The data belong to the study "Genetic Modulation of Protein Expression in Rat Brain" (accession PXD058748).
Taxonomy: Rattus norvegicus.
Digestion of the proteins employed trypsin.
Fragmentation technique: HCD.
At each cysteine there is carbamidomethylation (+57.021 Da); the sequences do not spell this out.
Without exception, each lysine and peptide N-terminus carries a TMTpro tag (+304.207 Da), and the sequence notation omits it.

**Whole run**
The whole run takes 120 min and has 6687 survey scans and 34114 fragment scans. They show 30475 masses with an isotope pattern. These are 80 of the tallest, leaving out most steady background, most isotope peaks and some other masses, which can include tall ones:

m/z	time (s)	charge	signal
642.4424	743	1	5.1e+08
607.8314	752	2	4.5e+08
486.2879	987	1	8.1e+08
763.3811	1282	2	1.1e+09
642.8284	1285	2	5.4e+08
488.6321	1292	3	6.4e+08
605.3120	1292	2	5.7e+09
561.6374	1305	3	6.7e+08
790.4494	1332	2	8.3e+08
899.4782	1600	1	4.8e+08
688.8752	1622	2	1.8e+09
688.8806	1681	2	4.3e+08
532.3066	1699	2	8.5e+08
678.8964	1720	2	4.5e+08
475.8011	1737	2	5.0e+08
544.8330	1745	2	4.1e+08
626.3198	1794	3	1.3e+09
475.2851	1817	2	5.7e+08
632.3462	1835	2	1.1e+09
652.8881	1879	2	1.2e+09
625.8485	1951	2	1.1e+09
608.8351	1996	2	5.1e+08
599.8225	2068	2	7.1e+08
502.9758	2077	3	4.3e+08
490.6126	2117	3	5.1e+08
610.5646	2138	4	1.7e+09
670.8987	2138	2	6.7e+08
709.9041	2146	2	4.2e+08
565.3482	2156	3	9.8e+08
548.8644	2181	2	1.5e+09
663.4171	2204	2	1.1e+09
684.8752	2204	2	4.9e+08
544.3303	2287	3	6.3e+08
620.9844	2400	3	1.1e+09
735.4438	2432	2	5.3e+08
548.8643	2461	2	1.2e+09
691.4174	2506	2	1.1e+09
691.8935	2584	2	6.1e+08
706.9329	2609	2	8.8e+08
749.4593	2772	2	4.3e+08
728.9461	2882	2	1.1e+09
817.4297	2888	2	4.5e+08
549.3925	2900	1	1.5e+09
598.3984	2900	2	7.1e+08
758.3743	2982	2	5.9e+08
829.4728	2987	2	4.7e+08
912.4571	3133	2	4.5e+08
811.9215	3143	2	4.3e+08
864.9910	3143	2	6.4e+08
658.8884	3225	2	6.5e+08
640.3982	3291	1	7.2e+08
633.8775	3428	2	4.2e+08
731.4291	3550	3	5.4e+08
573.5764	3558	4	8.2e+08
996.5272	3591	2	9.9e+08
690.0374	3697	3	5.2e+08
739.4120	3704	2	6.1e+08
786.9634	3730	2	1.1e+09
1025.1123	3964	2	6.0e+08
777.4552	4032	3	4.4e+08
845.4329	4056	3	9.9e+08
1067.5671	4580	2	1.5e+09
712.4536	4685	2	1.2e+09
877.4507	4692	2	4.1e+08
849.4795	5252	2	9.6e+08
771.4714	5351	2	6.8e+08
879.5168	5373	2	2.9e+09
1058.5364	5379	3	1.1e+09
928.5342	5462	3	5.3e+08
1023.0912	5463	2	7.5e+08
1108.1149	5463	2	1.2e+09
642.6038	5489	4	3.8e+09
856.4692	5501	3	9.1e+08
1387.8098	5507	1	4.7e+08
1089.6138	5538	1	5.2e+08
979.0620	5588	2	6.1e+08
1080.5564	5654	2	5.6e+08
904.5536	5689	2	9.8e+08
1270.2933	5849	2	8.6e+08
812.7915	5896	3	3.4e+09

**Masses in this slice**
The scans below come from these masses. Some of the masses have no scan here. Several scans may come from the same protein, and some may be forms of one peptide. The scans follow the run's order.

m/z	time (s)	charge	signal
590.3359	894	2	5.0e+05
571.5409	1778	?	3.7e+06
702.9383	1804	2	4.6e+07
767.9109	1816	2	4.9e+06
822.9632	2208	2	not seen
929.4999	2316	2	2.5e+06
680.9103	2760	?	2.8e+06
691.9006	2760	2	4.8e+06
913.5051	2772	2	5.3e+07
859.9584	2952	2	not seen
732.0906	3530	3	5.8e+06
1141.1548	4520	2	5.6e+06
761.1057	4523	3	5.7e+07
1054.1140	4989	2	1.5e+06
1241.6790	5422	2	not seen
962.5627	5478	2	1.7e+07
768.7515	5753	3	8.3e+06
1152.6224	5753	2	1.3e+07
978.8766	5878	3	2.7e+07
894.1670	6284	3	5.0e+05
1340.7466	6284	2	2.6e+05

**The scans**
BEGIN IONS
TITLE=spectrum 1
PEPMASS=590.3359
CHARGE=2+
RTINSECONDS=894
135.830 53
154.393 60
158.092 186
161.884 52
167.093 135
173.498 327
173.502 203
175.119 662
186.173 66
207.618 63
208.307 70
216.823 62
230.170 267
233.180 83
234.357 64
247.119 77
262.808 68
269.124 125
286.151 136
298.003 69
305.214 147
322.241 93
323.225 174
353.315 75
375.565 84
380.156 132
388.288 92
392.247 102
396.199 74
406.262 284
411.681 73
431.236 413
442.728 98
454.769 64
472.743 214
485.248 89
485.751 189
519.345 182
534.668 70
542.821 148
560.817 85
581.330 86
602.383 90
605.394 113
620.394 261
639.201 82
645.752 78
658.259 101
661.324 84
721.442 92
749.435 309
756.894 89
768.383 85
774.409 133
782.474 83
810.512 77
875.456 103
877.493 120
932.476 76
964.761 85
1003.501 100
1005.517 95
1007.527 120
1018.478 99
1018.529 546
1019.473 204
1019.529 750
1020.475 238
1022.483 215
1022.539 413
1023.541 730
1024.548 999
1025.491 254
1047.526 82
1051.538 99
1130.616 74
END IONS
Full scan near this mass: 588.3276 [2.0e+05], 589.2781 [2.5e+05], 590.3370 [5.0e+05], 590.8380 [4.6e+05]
Match: TITEQQR (confidence 50%); else TLTEQQR (confidence 50%)
Leucine and isoleucine cannot be told apart here.
What each peak is (best match): 175.119 y1, 431.236 y3, 661.324 y5, 774.409 y6, 406.262 b1, 519.345 b2, 620.394 b3, 749.435 b4, 877.493 b5, 158.092 y1-NH3, 286.151 y2-NH3, 602.383 b3-H2O, 721.442 a4, 581.330 p-H2O²⁺, 305.214 intact tag

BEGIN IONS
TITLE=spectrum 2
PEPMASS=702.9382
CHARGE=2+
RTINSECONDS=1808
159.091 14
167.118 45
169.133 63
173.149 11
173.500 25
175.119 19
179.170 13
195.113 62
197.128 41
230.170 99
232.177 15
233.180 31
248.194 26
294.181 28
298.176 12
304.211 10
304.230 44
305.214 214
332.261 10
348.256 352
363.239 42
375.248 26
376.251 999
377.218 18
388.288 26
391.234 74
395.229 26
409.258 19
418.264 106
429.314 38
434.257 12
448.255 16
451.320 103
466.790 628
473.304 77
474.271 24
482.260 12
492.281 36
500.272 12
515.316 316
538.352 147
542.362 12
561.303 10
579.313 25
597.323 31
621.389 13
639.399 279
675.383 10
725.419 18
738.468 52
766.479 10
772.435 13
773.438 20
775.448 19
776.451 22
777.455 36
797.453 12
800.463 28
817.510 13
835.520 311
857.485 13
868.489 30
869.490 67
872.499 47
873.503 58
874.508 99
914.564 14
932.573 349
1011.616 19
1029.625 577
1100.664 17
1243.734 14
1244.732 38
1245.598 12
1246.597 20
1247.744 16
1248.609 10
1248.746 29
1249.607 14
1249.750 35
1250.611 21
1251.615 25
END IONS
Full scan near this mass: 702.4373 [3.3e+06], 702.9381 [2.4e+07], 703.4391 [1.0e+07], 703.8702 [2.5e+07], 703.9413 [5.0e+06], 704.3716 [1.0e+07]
Match: APPPVTSK (confidence 99%)
What each peak is: 451.320 y1, 538.352 y2, 639.399 y3, 738.468 y4, 835.520 y5, 418.264 y5²⁺, 932.573 y6, 466.790 y6²⁺, 1029.625 y7, 515.316 y7²⁺, 376.251 b1, 473.304 b2, 766.479 b5, 621.389 y3-H2O, 817.510 y5-H2O, 409.258 y5-H2O²⁺, 914.564 y6-H2O, 1011.616 y7-H2O, 348.256 a1, 542.362 a3, 167.118 int. PP-CO, 169.133 int. PV-CO, 195.113 int. PP, 197.128 int. PV, 294.181 int. PPV, 298.176 int. PVT, 391.234 int. PPPV, 395.229 int. PPVT, 482.260 int. PPVTS, 492.281 int. PPPVT, 579.313 int. PPPVTS, 305.214 intact tag

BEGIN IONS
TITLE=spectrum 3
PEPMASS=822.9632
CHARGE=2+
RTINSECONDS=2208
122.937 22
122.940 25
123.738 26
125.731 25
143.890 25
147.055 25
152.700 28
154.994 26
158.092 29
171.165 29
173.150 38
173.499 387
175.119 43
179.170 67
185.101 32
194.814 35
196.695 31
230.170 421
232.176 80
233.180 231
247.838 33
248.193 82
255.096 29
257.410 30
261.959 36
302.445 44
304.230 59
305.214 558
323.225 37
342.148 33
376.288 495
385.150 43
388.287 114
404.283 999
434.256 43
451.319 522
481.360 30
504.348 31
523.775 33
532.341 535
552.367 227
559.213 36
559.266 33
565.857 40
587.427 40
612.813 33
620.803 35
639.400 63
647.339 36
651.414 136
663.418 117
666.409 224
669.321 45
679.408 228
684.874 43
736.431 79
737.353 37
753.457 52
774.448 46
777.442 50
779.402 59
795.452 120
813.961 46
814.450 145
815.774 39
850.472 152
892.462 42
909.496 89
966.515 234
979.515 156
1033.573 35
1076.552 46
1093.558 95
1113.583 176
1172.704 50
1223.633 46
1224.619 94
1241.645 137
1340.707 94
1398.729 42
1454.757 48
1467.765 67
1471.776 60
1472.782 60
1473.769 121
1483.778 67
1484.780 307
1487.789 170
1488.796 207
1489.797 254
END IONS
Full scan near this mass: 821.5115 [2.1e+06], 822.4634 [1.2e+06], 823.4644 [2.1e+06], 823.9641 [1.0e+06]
Match: VQFGNENTK (confidence 99%)
What each peak is: 451.319 y1, 552.367 y2, 666.409 y3, 795.452 y4, 909.496 y5, 966.515 y6, 1113.583 y7, 1241.645 y8, 404.283 b1, 532.341 b2, 679.408 b3, 736.431 b4, 850.472 b5, 979.515 b6, 1093.558 b7, 777.442 y4-H2O, 892.462 y5-NH3, 1223.633 y8-H2O, 1224.619 y8-NH3, 612.813 y8-NH3²⁺, 376.288 a1, 504.348 a2, 651.414 a3, 813.961 p-H2O²⁺, 814.450 p-NH3²⁺, 305.214 intact tag

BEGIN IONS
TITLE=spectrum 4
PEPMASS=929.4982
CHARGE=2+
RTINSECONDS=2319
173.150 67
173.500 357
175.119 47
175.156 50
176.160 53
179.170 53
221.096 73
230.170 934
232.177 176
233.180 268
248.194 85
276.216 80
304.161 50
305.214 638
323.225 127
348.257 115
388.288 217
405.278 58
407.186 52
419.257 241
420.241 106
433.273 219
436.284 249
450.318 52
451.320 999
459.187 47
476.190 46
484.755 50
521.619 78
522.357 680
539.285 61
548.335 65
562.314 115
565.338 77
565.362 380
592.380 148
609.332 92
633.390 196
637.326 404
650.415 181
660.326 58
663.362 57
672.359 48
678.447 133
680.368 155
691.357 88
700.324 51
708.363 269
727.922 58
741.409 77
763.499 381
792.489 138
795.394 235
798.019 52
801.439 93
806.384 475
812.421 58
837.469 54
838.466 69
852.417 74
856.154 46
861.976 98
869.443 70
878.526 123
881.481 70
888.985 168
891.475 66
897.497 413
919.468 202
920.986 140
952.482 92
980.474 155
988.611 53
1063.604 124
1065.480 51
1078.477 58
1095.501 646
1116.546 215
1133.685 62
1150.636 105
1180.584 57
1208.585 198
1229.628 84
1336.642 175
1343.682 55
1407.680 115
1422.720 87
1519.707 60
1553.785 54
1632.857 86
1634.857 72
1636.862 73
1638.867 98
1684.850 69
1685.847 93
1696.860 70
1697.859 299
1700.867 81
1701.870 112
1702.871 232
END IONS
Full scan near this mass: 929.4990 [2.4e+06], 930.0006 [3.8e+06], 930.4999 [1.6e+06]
Match: QEEDLM(ox)NINK (confidence 99%)
What each peak is: 451.320 y1, 565.362 y2, 678.447 y3, 792.489 y4, 433.273 b1, 562.314 b2, 691.357 b3, 806.384 b4, 919.468 b5, 1407.680 b9, 548.335 y2-NH3, 988.611 y6-CH4SO, 1116.546 b7-CH4SO, 1229.628 b8-CH4SO, 1343.682 b9-CH4SO, 405.278 a1, 663.362 a3, 891.475 a5, 897.497 p-CH4SO²⁺, 920.986 p-NH3²⁺, 305.214 intact tag

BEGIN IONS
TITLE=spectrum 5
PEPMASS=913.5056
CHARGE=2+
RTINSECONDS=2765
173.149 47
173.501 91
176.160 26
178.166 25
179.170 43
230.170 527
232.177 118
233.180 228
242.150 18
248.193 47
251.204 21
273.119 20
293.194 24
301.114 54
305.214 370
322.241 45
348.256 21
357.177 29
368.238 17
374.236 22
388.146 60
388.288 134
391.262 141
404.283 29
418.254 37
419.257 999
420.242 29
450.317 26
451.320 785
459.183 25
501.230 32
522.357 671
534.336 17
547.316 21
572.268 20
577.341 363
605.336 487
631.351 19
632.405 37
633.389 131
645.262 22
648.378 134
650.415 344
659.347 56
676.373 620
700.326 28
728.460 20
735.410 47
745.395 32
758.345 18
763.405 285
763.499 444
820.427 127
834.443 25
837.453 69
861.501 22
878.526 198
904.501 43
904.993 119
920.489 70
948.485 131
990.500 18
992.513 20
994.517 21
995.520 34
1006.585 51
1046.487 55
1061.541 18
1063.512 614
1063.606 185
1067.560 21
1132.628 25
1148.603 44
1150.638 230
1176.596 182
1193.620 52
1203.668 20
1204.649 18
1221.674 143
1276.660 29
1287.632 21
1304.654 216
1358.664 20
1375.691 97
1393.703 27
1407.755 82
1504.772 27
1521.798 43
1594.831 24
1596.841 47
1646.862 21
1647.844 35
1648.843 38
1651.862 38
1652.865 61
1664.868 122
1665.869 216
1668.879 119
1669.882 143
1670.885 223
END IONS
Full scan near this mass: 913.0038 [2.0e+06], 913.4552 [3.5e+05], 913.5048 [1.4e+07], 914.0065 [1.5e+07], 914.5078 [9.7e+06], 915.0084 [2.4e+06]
Match: NWASGQDLQAK (confidence 99%)
What each peak is: 451.320 y1, 522.357 y2, 650.415 y3, 763.499 y4, 878.526 y5, 1006.585 y6, 1063.606 y7, 1150.638 y8, 1221.674 y9, 1407.755 y10, 419.257 b1, 605.336 b2, 676.373 b3, 763.405 b4, 820.427 b5, 948.485 b6, 1063.512 b7, 1176.596 b8, 1304.654 b9, 1375.691 b10, 632.405 y3-H2O, 633.389 y3-NH3, 861.501 y5-NH3, 1132.628 y8-H2O, 1203.668 y9-H2O, 1204.649 y9-NH3, 659.347 b3-NH3, 745.395 b4-H2O, 1046.487 b7-NH3, 1287.632 b9-NH3, 1358.664 b10-NH3, 391.262 a1, 577.341 a2, 648.378 a3, 735.410 a4, 920.489 a6, 1148.603 a8, 1276.660 a9, 904.501 p-H2O²⁺, 904.993 p-NH3²⁺, 242.150 int. LQ, 273.119 int. SGQ, 301.114 int. GQD, 357.177 int. QDL, 388.146 int. SGQD, 305.214 intact tag

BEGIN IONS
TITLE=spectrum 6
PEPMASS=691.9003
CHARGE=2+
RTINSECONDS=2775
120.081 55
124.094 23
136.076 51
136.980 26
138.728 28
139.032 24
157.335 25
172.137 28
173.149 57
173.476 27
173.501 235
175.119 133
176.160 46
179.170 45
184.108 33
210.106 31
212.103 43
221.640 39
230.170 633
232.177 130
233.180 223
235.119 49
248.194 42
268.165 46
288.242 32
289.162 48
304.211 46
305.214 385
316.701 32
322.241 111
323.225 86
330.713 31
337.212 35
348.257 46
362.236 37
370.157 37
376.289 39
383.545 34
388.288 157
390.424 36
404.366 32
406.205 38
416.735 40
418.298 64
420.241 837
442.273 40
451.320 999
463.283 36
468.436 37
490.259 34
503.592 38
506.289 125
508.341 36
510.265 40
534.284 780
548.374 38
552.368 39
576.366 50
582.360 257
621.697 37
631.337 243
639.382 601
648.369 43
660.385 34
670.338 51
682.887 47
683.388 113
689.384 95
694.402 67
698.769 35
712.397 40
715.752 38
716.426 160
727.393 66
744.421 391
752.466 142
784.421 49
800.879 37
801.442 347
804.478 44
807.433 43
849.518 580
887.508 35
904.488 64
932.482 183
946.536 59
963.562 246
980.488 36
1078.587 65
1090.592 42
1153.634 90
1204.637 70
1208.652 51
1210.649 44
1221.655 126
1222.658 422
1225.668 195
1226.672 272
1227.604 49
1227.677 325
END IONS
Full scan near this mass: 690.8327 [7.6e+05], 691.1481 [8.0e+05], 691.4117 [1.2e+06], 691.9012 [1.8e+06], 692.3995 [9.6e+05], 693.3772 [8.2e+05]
Match: DNPLGMK (confidence 99%)
What each peak is: 451.320 y1, 582.360 y2, 639.382 y3, 752.466 y4, 849.518 y5, 963.562 y6, 420.241 b1, 534.284 b2, 631.337 b3, 744.421 b4, 801.442 b5, 932.482 b6, 946.536 y6-NH3, 727.393 b4-NH3, 784.421 b5-NH3, 506.289 a2, 716.426 a4, 904.488 a6, 683.388 p-NH3²⁺, 184.108 int. NP-CO, 212.103 int. NP, 268.165 int. PLG, 305.214 intact tag

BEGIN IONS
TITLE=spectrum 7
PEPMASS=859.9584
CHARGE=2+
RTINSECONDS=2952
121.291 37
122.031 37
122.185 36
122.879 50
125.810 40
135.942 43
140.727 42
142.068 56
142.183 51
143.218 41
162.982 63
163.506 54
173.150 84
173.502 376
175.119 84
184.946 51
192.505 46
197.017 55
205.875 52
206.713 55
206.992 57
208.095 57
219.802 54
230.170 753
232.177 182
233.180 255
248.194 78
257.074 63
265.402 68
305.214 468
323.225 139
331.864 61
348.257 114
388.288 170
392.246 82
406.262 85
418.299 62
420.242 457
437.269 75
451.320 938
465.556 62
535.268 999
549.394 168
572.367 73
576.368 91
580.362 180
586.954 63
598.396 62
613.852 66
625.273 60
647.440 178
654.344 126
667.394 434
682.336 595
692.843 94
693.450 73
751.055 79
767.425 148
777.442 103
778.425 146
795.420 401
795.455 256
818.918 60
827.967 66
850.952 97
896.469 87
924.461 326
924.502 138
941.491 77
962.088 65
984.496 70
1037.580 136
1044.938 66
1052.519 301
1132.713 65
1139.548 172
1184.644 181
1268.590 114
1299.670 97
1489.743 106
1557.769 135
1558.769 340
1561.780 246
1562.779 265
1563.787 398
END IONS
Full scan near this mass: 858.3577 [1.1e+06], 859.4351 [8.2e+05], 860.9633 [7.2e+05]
Match: DDFLEQSEK (confidence 99%)
What each peak is: 451.320 y1, 580.362 y2, 667.394 y3, 795.455 y4, 924.502 y5, 1037.580 y6, 1184.644 y7, 1299.670 y8, 420.242 b1, 535.268 b2, 682.336 b3, 795.420 b4, 924.461 b5, 1052.519 b6, 1139.548 b7, 1268.590 b8, 777.442 y4-H2O, 778.425 y4-NH3, 392.246 a1, 654.344 a3, 767.425 a4, 896.469 a5, 850.952 p-H2O²⁺, 305.214 intact tag

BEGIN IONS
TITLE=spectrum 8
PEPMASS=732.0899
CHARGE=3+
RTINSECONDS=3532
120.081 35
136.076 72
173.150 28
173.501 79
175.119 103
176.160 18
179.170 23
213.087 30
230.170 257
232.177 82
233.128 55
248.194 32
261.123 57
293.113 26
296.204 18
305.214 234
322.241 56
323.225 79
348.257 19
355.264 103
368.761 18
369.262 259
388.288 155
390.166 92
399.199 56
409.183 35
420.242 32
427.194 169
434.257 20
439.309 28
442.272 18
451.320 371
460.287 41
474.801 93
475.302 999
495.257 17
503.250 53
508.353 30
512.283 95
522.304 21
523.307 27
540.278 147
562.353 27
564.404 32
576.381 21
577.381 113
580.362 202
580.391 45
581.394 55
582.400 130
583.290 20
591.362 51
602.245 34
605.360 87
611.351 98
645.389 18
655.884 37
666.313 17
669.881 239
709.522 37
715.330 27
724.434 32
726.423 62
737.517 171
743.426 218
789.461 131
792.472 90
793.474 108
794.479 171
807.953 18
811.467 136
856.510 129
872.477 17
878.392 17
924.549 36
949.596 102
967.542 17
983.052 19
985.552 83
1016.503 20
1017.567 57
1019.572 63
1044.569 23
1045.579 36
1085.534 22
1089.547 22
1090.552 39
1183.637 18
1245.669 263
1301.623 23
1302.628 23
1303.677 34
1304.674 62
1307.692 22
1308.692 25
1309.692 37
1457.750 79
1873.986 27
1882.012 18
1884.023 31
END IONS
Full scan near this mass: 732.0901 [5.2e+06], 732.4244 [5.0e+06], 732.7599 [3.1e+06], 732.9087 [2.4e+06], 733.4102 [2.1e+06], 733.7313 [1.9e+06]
Match: KPDPYELYEK (confidence 99%)
What each peak is: 451.320 y1, 580.362 y2, 743.426 y3, 856.510 y4, 985.552 y5, 1245.669 y7, 1457.750 y9, 737.517 b1, 369.262 b1²⁺, 949.596 b3, 475.302 b3²⁺, 605.360 b5²⁺, 669.881 b6²⁺, 726.423 b7²⁺, 807.953 b8²⁺, 872.477 b9²⁺, 562.353 y2-H2O, 420.242 y4-NH3²⁺, 967.542 y5-H2O, 709.522 a1, 213.087 int. PD, 233.128 int. PY-CO, 261.123 int. PY, 293.113 int. YE, 390.166 int. PYE, 503.250 int. PYEL, 602.245 int. PDPYE, 666.313 int. PYELY, 715.330 int. PDPYEL, 136.076 immonium Y, 305.214 intact tag

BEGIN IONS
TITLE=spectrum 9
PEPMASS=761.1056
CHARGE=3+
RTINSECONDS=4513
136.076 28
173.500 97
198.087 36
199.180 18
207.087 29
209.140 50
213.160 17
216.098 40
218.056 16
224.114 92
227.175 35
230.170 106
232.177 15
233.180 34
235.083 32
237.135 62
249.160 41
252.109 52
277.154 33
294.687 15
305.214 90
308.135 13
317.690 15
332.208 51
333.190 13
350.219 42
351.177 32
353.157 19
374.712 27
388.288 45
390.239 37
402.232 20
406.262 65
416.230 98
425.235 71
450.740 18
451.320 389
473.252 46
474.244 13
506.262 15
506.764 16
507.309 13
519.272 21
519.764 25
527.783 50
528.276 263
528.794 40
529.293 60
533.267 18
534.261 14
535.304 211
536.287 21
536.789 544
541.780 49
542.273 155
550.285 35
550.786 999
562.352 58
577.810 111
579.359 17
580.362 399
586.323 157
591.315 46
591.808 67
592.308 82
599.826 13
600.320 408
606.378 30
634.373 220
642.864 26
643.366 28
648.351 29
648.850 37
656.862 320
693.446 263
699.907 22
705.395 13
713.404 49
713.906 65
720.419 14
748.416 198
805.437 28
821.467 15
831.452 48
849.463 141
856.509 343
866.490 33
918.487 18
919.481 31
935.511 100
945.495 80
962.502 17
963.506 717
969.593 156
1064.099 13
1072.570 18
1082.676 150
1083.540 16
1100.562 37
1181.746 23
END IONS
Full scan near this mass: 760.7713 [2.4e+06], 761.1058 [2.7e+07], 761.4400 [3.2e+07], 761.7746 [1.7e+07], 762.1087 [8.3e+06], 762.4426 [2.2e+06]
Match: TEVNTNHVLIYIEK (confidence 99%)
What each peak is: 451.320 y1, 580.362 y2, 693.446 y3, 856.509 y4, 969.593 y5, 1082.676 y6, 1181.746 y7, 406.262 b1, 535.304 b2, 634.373 b3, 748.416 b4, 849.463 b5, 963.506 b6, 1100.562 b7, 550.786 b7²⁺, 600.320 b8²⁺, 656.862 b9²⁺, 713.404 b10²⁺, 562.352 y2-H2O, 831.452 b5-H2O, 945.495 b6-H2O, 1083.540 b7-NH3, 541.780 b7-H2O²⁺, 542.273 b7-NH3²⁺, 591.315 b8-H2O²⁺, 591.808 b8-NH3²⁺, 648.351 b9-NH3²⁺, 507.309 a2, 606.378 a3, 720.419 a4, 821.467 a5, 935.511 a6, 1072.570 a7, 198.087 int. NT-H2O, 199.180 int. LI-CO, 209.140 int. HV-CO, 213.160 int. VL, 216.098 int. NT, 224.114 int. NH-CO, 227.175 int. LI, 237.135 int. HV, 249.160 int. IY-CO, 252.109 int. NH, 277.154 int. IY, 350.219 int. HVL, 351.177 int. NHV, 353.157 int. TNH, 390.239 int. LIY, 136.076 immonium Y, 305.214 intact tag, 592.308 b8-NH3²⁺ M+1, 648.850 b9-NH3²⁺ M+1, 713.906 b10²⁺ M+1

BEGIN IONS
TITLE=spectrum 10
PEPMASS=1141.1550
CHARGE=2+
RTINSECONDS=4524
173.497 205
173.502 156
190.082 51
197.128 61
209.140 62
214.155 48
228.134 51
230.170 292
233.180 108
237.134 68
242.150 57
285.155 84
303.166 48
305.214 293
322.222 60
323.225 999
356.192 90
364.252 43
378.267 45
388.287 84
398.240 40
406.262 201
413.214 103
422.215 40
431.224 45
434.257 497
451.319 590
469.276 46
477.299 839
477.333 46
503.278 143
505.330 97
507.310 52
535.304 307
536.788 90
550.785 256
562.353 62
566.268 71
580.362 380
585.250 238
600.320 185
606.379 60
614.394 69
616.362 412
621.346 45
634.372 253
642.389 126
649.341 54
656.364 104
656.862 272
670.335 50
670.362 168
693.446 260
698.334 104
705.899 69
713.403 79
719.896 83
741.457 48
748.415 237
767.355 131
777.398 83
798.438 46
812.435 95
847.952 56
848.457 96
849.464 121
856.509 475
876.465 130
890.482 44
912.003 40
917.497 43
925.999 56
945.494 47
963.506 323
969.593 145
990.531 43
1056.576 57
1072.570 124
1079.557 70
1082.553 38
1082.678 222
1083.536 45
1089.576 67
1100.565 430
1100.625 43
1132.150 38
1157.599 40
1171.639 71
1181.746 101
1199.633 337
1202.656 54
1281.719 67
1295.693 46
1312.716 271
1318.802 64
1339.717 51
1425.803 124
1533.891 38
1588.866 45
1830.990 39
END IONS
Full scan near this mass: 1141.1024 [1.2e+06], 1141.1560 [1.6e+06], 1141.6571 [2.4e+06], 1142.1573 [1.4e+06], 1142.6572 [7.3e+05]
The same neutral mass as scan 9, in a different charge state and at about the same time. Recurring here: scan 9's b10²⁺, y1, y2, y3, y4, y5, y6 and y7.
Match: TEVNTNHVLIYIEK (confidence 99%)
What each peak is: 451.319 y1, 580.362 y2, 693.446 y3, 856.509 y4, 969.593 y5, 1082.678 y6, 1181.746 y7, 1318.802 y8, 1533.891 y10, 406.262 b1, 535.304 b2, 634.372 b3, 748.415 b4, 849.464 b5, 963.506 b6, 1100.565 b7, 550.785 b7²⁺, 1199.633 b8, 600.320 b8²⁺, 1312.716 b9, 656.862 b9²⁺, 1425.803 b10, 713.403 b10²⁺, 1588.866 b11, 1830.990 b13, 562.353 y2-H2O, 616.362 b3-H2O, 945.494 b6-H2O, 1082.553 b7-H2O, 1083.536 b7-NH3, 1295.693 b9-NH3, 378.267 a1, 507.310 a2, 606.379 a3, 1072.570 a7, 1171.639 a8, 1132.150 p-H2O²⁺, 209.140 int. HV-CO, 237.134 int. HV, 305.214 intact tag

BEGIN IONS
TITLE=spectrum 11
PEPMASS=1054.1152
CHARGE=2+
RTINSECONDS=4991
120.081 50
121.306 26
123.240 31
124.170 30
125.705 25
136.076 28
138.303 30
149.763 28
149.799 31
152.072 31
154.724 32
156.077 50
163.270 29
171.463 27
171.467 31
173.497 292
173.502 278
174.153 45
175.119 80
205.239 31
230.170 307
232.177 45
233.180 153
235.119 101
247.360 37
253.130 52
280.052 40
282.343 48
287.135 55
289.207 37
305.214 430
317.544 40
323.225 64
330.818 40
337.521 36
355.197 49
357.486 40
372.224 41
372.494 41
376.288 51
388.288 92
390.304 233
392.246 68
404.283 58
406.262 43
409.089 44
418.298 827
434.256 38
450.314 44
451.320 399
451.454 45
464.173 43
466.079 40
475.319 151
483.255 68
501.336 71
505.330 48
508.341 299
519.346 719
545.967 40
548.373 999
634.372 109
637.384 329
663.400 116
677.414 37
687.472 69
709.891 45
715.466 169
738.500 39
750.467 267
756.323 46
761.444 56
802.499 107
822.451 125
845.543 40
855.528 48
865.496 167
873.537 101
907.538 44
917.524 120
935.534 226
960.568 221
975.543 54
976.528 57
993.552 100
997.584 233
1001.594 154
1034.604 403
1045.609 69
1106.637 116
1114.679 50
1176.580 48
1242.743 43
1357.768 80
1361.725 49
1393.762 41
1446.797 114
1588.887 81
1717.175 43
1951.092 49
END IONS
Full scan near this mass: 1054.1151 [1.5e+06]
Match: LTPVSAQLQDIEGK (confidence 99%)
What each peak is: 451.320 y1, 508.341 y2, 637.384 y3, 750.467 y4, 865.496 y5, 993.552 y6, 1106.637 y7, 1588.887 y12, 418.298 b1, 519.346 b2, 715.466 b4, 802.499 b5, 873.537 b6, 1001.594 b7, 1114.679 b8, 1242.743 b9, 1357.768 b10, 975.543 y6-H2O, 976.528 y6-NH3, 501.336 b2-H2O, 855.528 b6-H2O, 390.304 a1, 687.472 a4, 845.543 a6, 1045.609 p-NH3²⁺, 287.135 int. SAQ, 355.197 int. PVSA, 483.255 int. PVSAQ, 305.214 intact tag

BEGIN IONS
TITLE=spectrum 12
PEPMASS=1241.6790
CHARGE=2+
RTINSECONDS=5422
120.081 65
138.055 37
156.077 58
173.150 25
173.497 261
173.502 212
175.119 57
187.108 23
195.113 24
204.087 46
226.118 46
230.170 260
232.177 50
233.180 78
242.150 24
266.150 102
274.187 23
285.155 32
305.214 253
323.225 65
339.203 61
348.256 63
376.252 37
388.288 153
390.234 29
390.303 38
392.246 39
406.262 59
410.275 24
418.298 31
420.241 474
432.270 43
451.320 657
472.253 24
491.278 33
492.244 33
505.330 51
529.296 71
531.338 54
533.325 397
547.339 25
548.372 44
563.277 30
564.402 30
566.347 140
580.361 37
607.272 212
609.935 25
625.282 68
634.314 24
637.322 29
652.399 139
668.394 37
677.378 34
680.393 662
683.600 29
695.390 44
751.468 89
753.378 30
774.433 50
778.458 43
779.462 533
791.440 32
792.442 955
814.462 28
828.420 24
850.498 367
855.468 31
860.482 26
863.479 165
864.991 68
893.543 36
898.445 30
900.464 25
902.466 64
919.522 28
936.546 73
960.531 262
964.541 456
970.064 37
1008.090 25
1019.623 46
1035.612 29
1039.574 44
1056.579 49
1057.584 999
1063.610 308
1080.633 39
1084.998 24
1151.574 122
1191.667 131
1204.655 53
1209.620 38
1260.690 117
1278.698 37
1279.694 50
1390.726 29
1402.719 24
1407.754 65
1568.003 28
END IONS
Match: DLFVANVQSFPPAPEDK (confidence 99%)
What each peak is: 451.320 y1, 566.347 y2, 695.390 y3, 792.442 y4, 863.479 y5, 960.531 y6, 1057.584 y7, 1204.655 y8, 420.241 b1, 533.325 b2, 680.393 b3, 779.462 b4, 850.498 b5, 964.541 b6, 1063.610 b7, 1191.667 b8, 1278.698 b9, 677.378 y3-H2O, 774.433 y4-H2O, 1039.574 y7-H2O, 1402.719 y10-NH3, 1260.690 b9-H2O, 1407.754 b10-H2O, 392.246 a1, 505.330 a2, 652.399 a3, 751.468 a4, 936.546 a6, 1035.612 a7, 195.113 int. PP, 266.150 int. PPA, 285.155 int. VAN, 492.244 int. PPAPE, 607.272 int. PPAPED, 120.081 immonium F, 305.214 intact tag, 1279.694 b9 M+1

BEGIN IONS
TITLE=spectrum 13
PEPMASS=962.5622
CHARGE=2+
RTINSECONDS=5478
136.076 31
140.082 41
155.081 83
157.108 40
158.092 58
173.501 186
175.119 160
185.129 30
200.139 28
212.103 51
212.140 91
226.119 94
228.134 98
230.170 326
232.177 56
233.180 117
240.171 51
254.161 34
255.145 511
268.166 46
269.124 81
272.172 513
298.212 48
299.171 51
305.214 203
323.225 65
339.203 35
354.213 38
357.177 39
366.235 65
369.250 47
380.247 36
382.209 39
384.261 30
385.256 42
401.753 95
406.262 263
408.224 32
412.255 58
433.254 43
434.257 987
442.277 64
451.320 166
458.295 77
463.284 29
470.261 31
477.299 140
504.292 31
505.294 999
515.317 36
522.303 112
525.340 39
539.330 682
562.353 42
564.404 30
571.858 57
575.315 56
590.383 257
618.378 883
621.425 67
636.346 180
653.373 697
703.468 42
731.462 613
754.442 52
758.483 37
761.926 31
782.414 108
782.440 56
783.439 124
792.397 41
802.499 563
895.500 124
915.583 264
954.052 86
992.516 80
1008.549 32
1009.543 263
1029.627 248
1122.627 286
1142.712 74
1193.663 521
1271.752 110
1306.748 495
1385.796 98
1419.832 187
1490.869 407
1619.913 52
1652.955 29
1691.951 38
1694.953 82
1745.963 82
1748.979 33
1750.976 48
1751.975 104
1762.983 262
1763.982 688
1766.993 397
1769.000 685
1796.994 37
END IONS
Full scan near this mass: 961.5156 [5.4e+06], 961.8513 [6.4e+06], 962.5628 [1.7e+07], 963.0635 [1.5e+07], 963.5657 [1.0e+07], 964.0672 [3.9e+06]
Match: EAILALNIENPGIPR (confidence 99%)
What each peak is: 175.119 y1, 272.172 y2, 385.256 y3, 442.277 y4, 539.330 y5, 653.373 y6, 782.414 y7, 895.500 y8, 1009.543 y9, 1122.627 y10, 1193.663 y11, 1306.748 y12, 1419.832 y13, 1490.869 y14, 434.257 b1, 505.294 b2, 618.378 b3, 731.462 b4, 802.499 b5, 915.583 b6, 1029.627 b7, 1142.712 b8, 1271.752 b9, 1385.796 b10, 1652.955 b13, 157.108 y1-H2O, 158.092 y1-NH3, 254.161 y2-H2O, 255.145 y2-NH3, 522.303 y5-NH3, 636.346 y6-NH3, 992.516 y9-NH3, 406.262 a1, 477.299 a2, 590.383 a3, 703.468 a4, 954.052 p-NH3²⁺, 155.081 int. PG, 185.129 int. AI, 200.139 int. LN-CO, 212.103 int. NP, 228.134 int. LN, 268.166 int. PGI, 269.124 int. NPG, 298.212 int. AIL, 299.171 int. ALN, 357.177 int. NIE, 369.250 int. AILA, 382.209 int. NPGI, 412.255 int. LALN, 470.261 int. LNIE, 305.214 intact tag

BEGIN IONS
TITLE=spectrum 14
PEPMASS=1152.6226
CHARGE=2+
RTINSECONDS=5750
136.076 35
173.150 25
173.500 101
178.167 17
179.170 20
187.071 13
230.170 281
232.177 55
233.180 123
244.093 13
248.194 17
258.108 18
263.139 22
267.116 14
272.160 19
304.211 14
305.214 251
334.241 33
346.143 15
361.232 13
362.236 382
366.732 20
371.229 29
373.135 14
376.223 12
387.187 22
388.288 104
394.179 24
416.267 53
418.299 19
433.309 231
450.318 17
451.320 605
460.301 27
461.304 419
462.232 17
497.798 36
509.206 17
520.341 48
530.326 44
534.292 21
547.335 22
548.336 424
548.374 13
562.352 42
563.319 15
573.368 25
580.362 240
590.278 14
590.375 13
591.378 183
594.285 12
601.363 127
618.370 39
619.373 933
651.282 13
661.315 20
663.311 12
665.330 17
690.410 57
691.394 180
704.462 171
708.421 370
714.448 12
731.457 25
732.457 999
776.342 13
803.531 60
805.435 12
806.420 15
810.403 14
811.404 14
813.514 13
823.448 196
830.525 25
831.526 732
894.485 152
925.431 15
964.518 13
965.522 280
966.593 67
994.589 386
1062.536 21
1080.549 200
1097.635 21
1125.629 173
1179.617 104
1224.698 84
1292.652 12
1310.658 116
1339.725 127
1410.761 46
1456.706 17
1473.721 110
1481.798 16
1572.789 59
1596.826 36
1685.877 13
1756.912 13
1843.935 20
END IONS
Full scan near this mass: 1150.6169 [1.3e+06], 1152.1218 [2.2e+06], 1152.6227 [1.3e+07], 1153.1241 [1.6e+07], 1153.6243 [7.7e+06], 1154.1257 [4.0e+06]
Match: GVSAIVYMVDAADQEK (confidence 99%)
What each peak is: 451.320 y1, 580.362 y2, 708.421 y3, 823.448 y4, 894.485 y5, 965.522 y6, 1080.549 y7, 1179.617 y8, 1310.658 y9, 1473.721 y10, 1572.789 y11, 1685.877 y12, 1756.912 y13, 1843.935 y14, 362.236 b1, 461.304 b2, 548.336 b3, 619.373 b4, 732.457 b5, 831.526 b6, 994.589 b7, 1125.629 b8, 1224.698 b9, 1339.725 b10, 1410.761 b11, 1481.798 b12, 1596.826 b13, 562.352 y2-H2O, 690.410 y3-H2O, 691.394 y3-NH3, 805.435 y4-H2O, 806.420 y4-NH3, 1062.536 y7-H2O, 1292.652 y9-H2O, 1456.706 y10-NH3, 530.326 b3-H2O, 601.363 b4-H2O, 714.448 b5-H2O, 813.514 b6-H2O, 334.241 a1, 433.309 a2, 520.341 a3, 591.378 a4, 704.462 a5, 803.531 a6, 966.593 a7, 1097.635 a8, 187.071 int. DA, 244.093 int. DQ, 258.108 int. QE, 263.139 int. VY, 272.160 int. SAI, 346.143 int. MVD, 371.229 int. VSAI, 373.135 int. DQE, 376.223 int. IVY, 394.179 int. VYM, 509.206 int. YMVD, 136.076 immonium Y, 305.214 intact tag

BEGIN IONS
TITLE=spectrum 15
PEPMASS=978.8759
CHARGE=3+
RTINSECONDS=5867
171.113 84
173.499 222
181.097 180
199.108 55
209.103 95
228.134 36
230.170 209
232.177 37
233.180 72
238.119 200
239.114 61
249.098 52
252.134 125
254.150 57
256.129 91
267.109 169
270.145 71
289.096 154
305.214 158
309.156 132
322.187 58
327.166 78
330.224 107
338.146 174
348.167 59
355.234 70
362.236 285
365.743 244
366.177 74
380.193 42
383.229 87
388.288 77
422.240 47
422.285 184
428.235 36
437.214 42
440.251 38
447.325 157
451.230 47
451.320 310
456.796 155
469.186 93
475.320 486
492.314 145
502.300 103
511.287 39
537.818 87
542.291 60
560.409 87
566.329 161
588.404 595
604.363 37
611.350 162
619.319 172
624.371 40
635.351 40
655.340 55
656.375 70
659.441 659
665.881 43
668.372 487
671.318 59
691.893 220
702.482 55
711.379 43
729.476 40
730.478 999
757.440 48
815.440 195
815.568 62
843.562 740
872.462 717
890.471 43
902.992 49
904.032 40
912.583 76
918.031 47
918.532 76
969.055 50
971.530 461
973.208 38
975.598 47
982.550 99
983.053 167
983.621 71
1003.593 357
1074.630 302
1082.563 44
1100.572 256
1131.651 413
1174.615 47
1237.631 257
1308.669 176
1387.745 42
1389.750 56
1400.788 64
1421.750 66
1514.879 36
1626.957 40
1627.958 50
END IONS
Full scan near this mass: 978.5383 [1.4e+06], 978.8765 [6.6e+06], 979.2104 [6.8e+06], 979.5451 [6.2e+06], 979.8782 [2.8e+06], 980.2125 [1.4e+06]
Match: GLIAAICAGPTALLAHEVGFGCK (confidence 99%)
What each peak is: 451.320 y1, 611.350 y2, 668.372 y3, 815.440 y4, 872.462 y5, 971.530 y6, 1100.572 y7, 1237.631 y8, 619.319 y8²⁺, 1308.669 y9, 1421.750 y10, 711.379 y10²⁺, 362.236 b1, 475.320 b2, 588.404 b3, 659.441 b4, 730.478 b5, 843.562 b6, 1003.593 b7, 1074.630 b8, 1131.651 b9, 1400.788 b12, 1626.957 b14, 918.031 b16²⁺, 982.550 b17²⁺, 1082.563 y7-H2O, 447.325 a2, 560.409 a3, 702.482 a5, 815.568 a6, 975.598 a7, 973.208 p-NH3³⁺, 171.113 int. PT-CO, 181.097 int. PT-H2O, 199.108 int. PT, 209.103 int. AH, 238.119 int. GPT-H2O, 239.114 int. HE-CO, 249.098 int. HE-H2O, 252.134 int. PTA-H2O, 256.129 int. GPT, 267.109 int. HE, 270.145 int. PTA, 289.096 int. CAG, 322.187 int. LAH, 327.166 int. AGPT, 338.146 int. AHE, 348.167 int. HEV-H2O, 366.177 int. HEV, 383.229 int. PTAL, 437.214 int. AHEV, 451.230 int. LAHE, 305.214 intact tag, 918.532 b16²⁺ M+1, 983.053 b17²⁺ M+1, 1627.958 b14 M+1

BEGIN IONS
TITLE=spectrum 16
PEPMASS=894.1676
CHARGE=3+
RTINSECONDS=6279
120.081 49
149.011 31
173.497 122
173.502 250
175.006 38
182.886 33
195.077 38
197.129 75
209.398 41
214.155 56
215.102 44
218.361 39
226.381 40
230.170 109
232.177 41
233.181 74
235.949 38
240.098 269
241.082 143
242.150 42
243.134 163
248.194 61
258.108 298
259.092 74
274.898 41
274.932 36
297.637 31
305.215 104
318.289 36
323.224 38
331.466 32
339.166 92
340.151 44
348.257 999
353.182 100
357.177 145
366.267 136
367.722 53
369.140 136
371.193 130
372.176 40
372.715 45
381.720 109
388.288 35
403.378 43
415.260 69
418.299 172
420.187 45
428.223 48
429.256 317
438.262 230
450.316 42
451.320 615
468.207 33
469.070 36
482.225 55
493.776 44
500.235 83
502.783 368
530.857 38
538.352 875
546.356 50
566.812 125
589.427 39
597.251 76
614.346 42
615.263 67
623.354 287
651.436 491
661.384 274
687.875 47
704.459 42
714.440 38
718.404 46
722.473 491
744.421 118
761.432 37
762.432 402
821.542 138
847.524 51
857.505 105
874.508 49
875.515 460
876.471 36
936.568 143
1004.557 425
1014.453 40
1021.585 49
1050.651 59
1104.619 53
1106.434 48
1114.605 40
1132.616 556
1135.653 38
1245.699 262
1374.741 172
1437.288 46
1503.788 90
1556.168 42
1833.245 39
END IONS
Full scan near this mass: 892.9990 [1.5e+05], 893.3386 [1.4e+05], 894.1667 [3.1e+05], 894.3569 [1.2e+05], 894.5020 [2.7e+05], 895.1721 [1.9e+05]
Match: LQDTLEQIEEQLDVALSK (confidence 99%)
What each peak is: 451.320 y1, 538.352 y2, 651.436 y3, 722.473 y4, 821.542 y5, 936.568 y6, 718.404 y10²⁺, 418.299 b1, 546.356 b2, 661.384 b3, 762.432 b4, 875.515 b5, 1004.557 b6, 1132.616 b7, 1245.699 b8, 1374.741 b9, 1503.788 b10, 704.459 y4-H2O, 744.421 b4-H2O, 857.505 b5-H2O, 1114.605 b7-H2O, 847.524 a5, 1104.619 a7, 214.155 int. QI-CO, 215.102 int. DV, 240.098 int. EQ-H2O, 241.082 int. EE-H2O, 242.150 int. QI, 243.134 int. LE, 258.108 int. EQ, 259.092 int. EE, 353.182 int. LEQ-H2O, 357.177 int. QLD, 371.193 int. LEQ, 372.176 int. IEE, 500.235 int. EQIE, 305.215 intact tag

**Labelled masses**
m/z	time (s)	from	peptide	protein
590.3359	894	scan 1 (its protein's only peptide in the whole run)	TITEQQR (I or L uncertain)	Upf2 (rests on one peptide)
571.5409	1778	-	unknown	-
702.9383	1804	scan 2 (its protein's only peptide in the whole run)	APPPVTSK	Exoc8 (rests on one peptide)
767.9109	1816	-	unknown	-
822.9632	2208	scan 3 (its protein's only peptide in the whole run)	VQFGNENTK	Rbm26 (rests on one peptide)
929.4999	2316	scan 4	QEEDLM(ox)NINK	Serpinf2
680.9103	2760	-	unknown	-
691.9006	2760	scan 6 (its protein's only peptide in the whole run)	DNPLGMK	Usp4 (rests on one peptide)
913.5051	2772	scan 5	NWASGQDLQAK	Ndufa7
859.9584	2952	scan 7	DDFLEQSEK	Serpinf2
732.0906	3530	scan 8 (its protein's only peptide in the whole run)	KPDPYELYEK	Magi2 (rests on one peptide)
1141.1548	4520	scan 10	TEVNTNHVLIYIEK	A1m
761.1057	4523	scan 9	TEVNTNHVLIYIEK	A1m
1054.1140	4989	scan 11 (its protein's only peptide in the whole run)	LTPVSAQLQDIEGK	Cyp20a1 (rests on one peptide)
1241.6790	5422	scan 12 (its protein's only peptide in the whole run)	DLFVANVQSFPPAPEDK	Arrb1 (rests on one peptide)
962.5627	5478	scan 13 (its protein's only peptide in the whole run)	EAILALNIENPGIPR	Sema4a (rests on one peptide)
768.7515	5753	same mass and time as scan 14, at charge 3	GVSAIVYMVDAADQEK	a variant or close relative of Arl8b
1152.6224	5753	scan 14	GVSAIVYMVDAADQEK	a variant or close relative of Arl8b
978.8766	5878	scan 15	GLIAAICAGPTALLAHEVGFGCK	Park7
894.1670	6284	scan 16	LQDTLEQIEEQLDVALSK	Vps50
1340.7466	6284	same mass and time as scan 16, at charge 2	LQDTLEQIEEQLDVALSK	Vps50

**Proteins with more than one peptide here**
- Scans 4 and 7: 2 peptides of Serpin family F member 2 (Serpinf2, A0A8I6AQI7). These scans cover residues 246-254 and 267-276 of its 561 residues.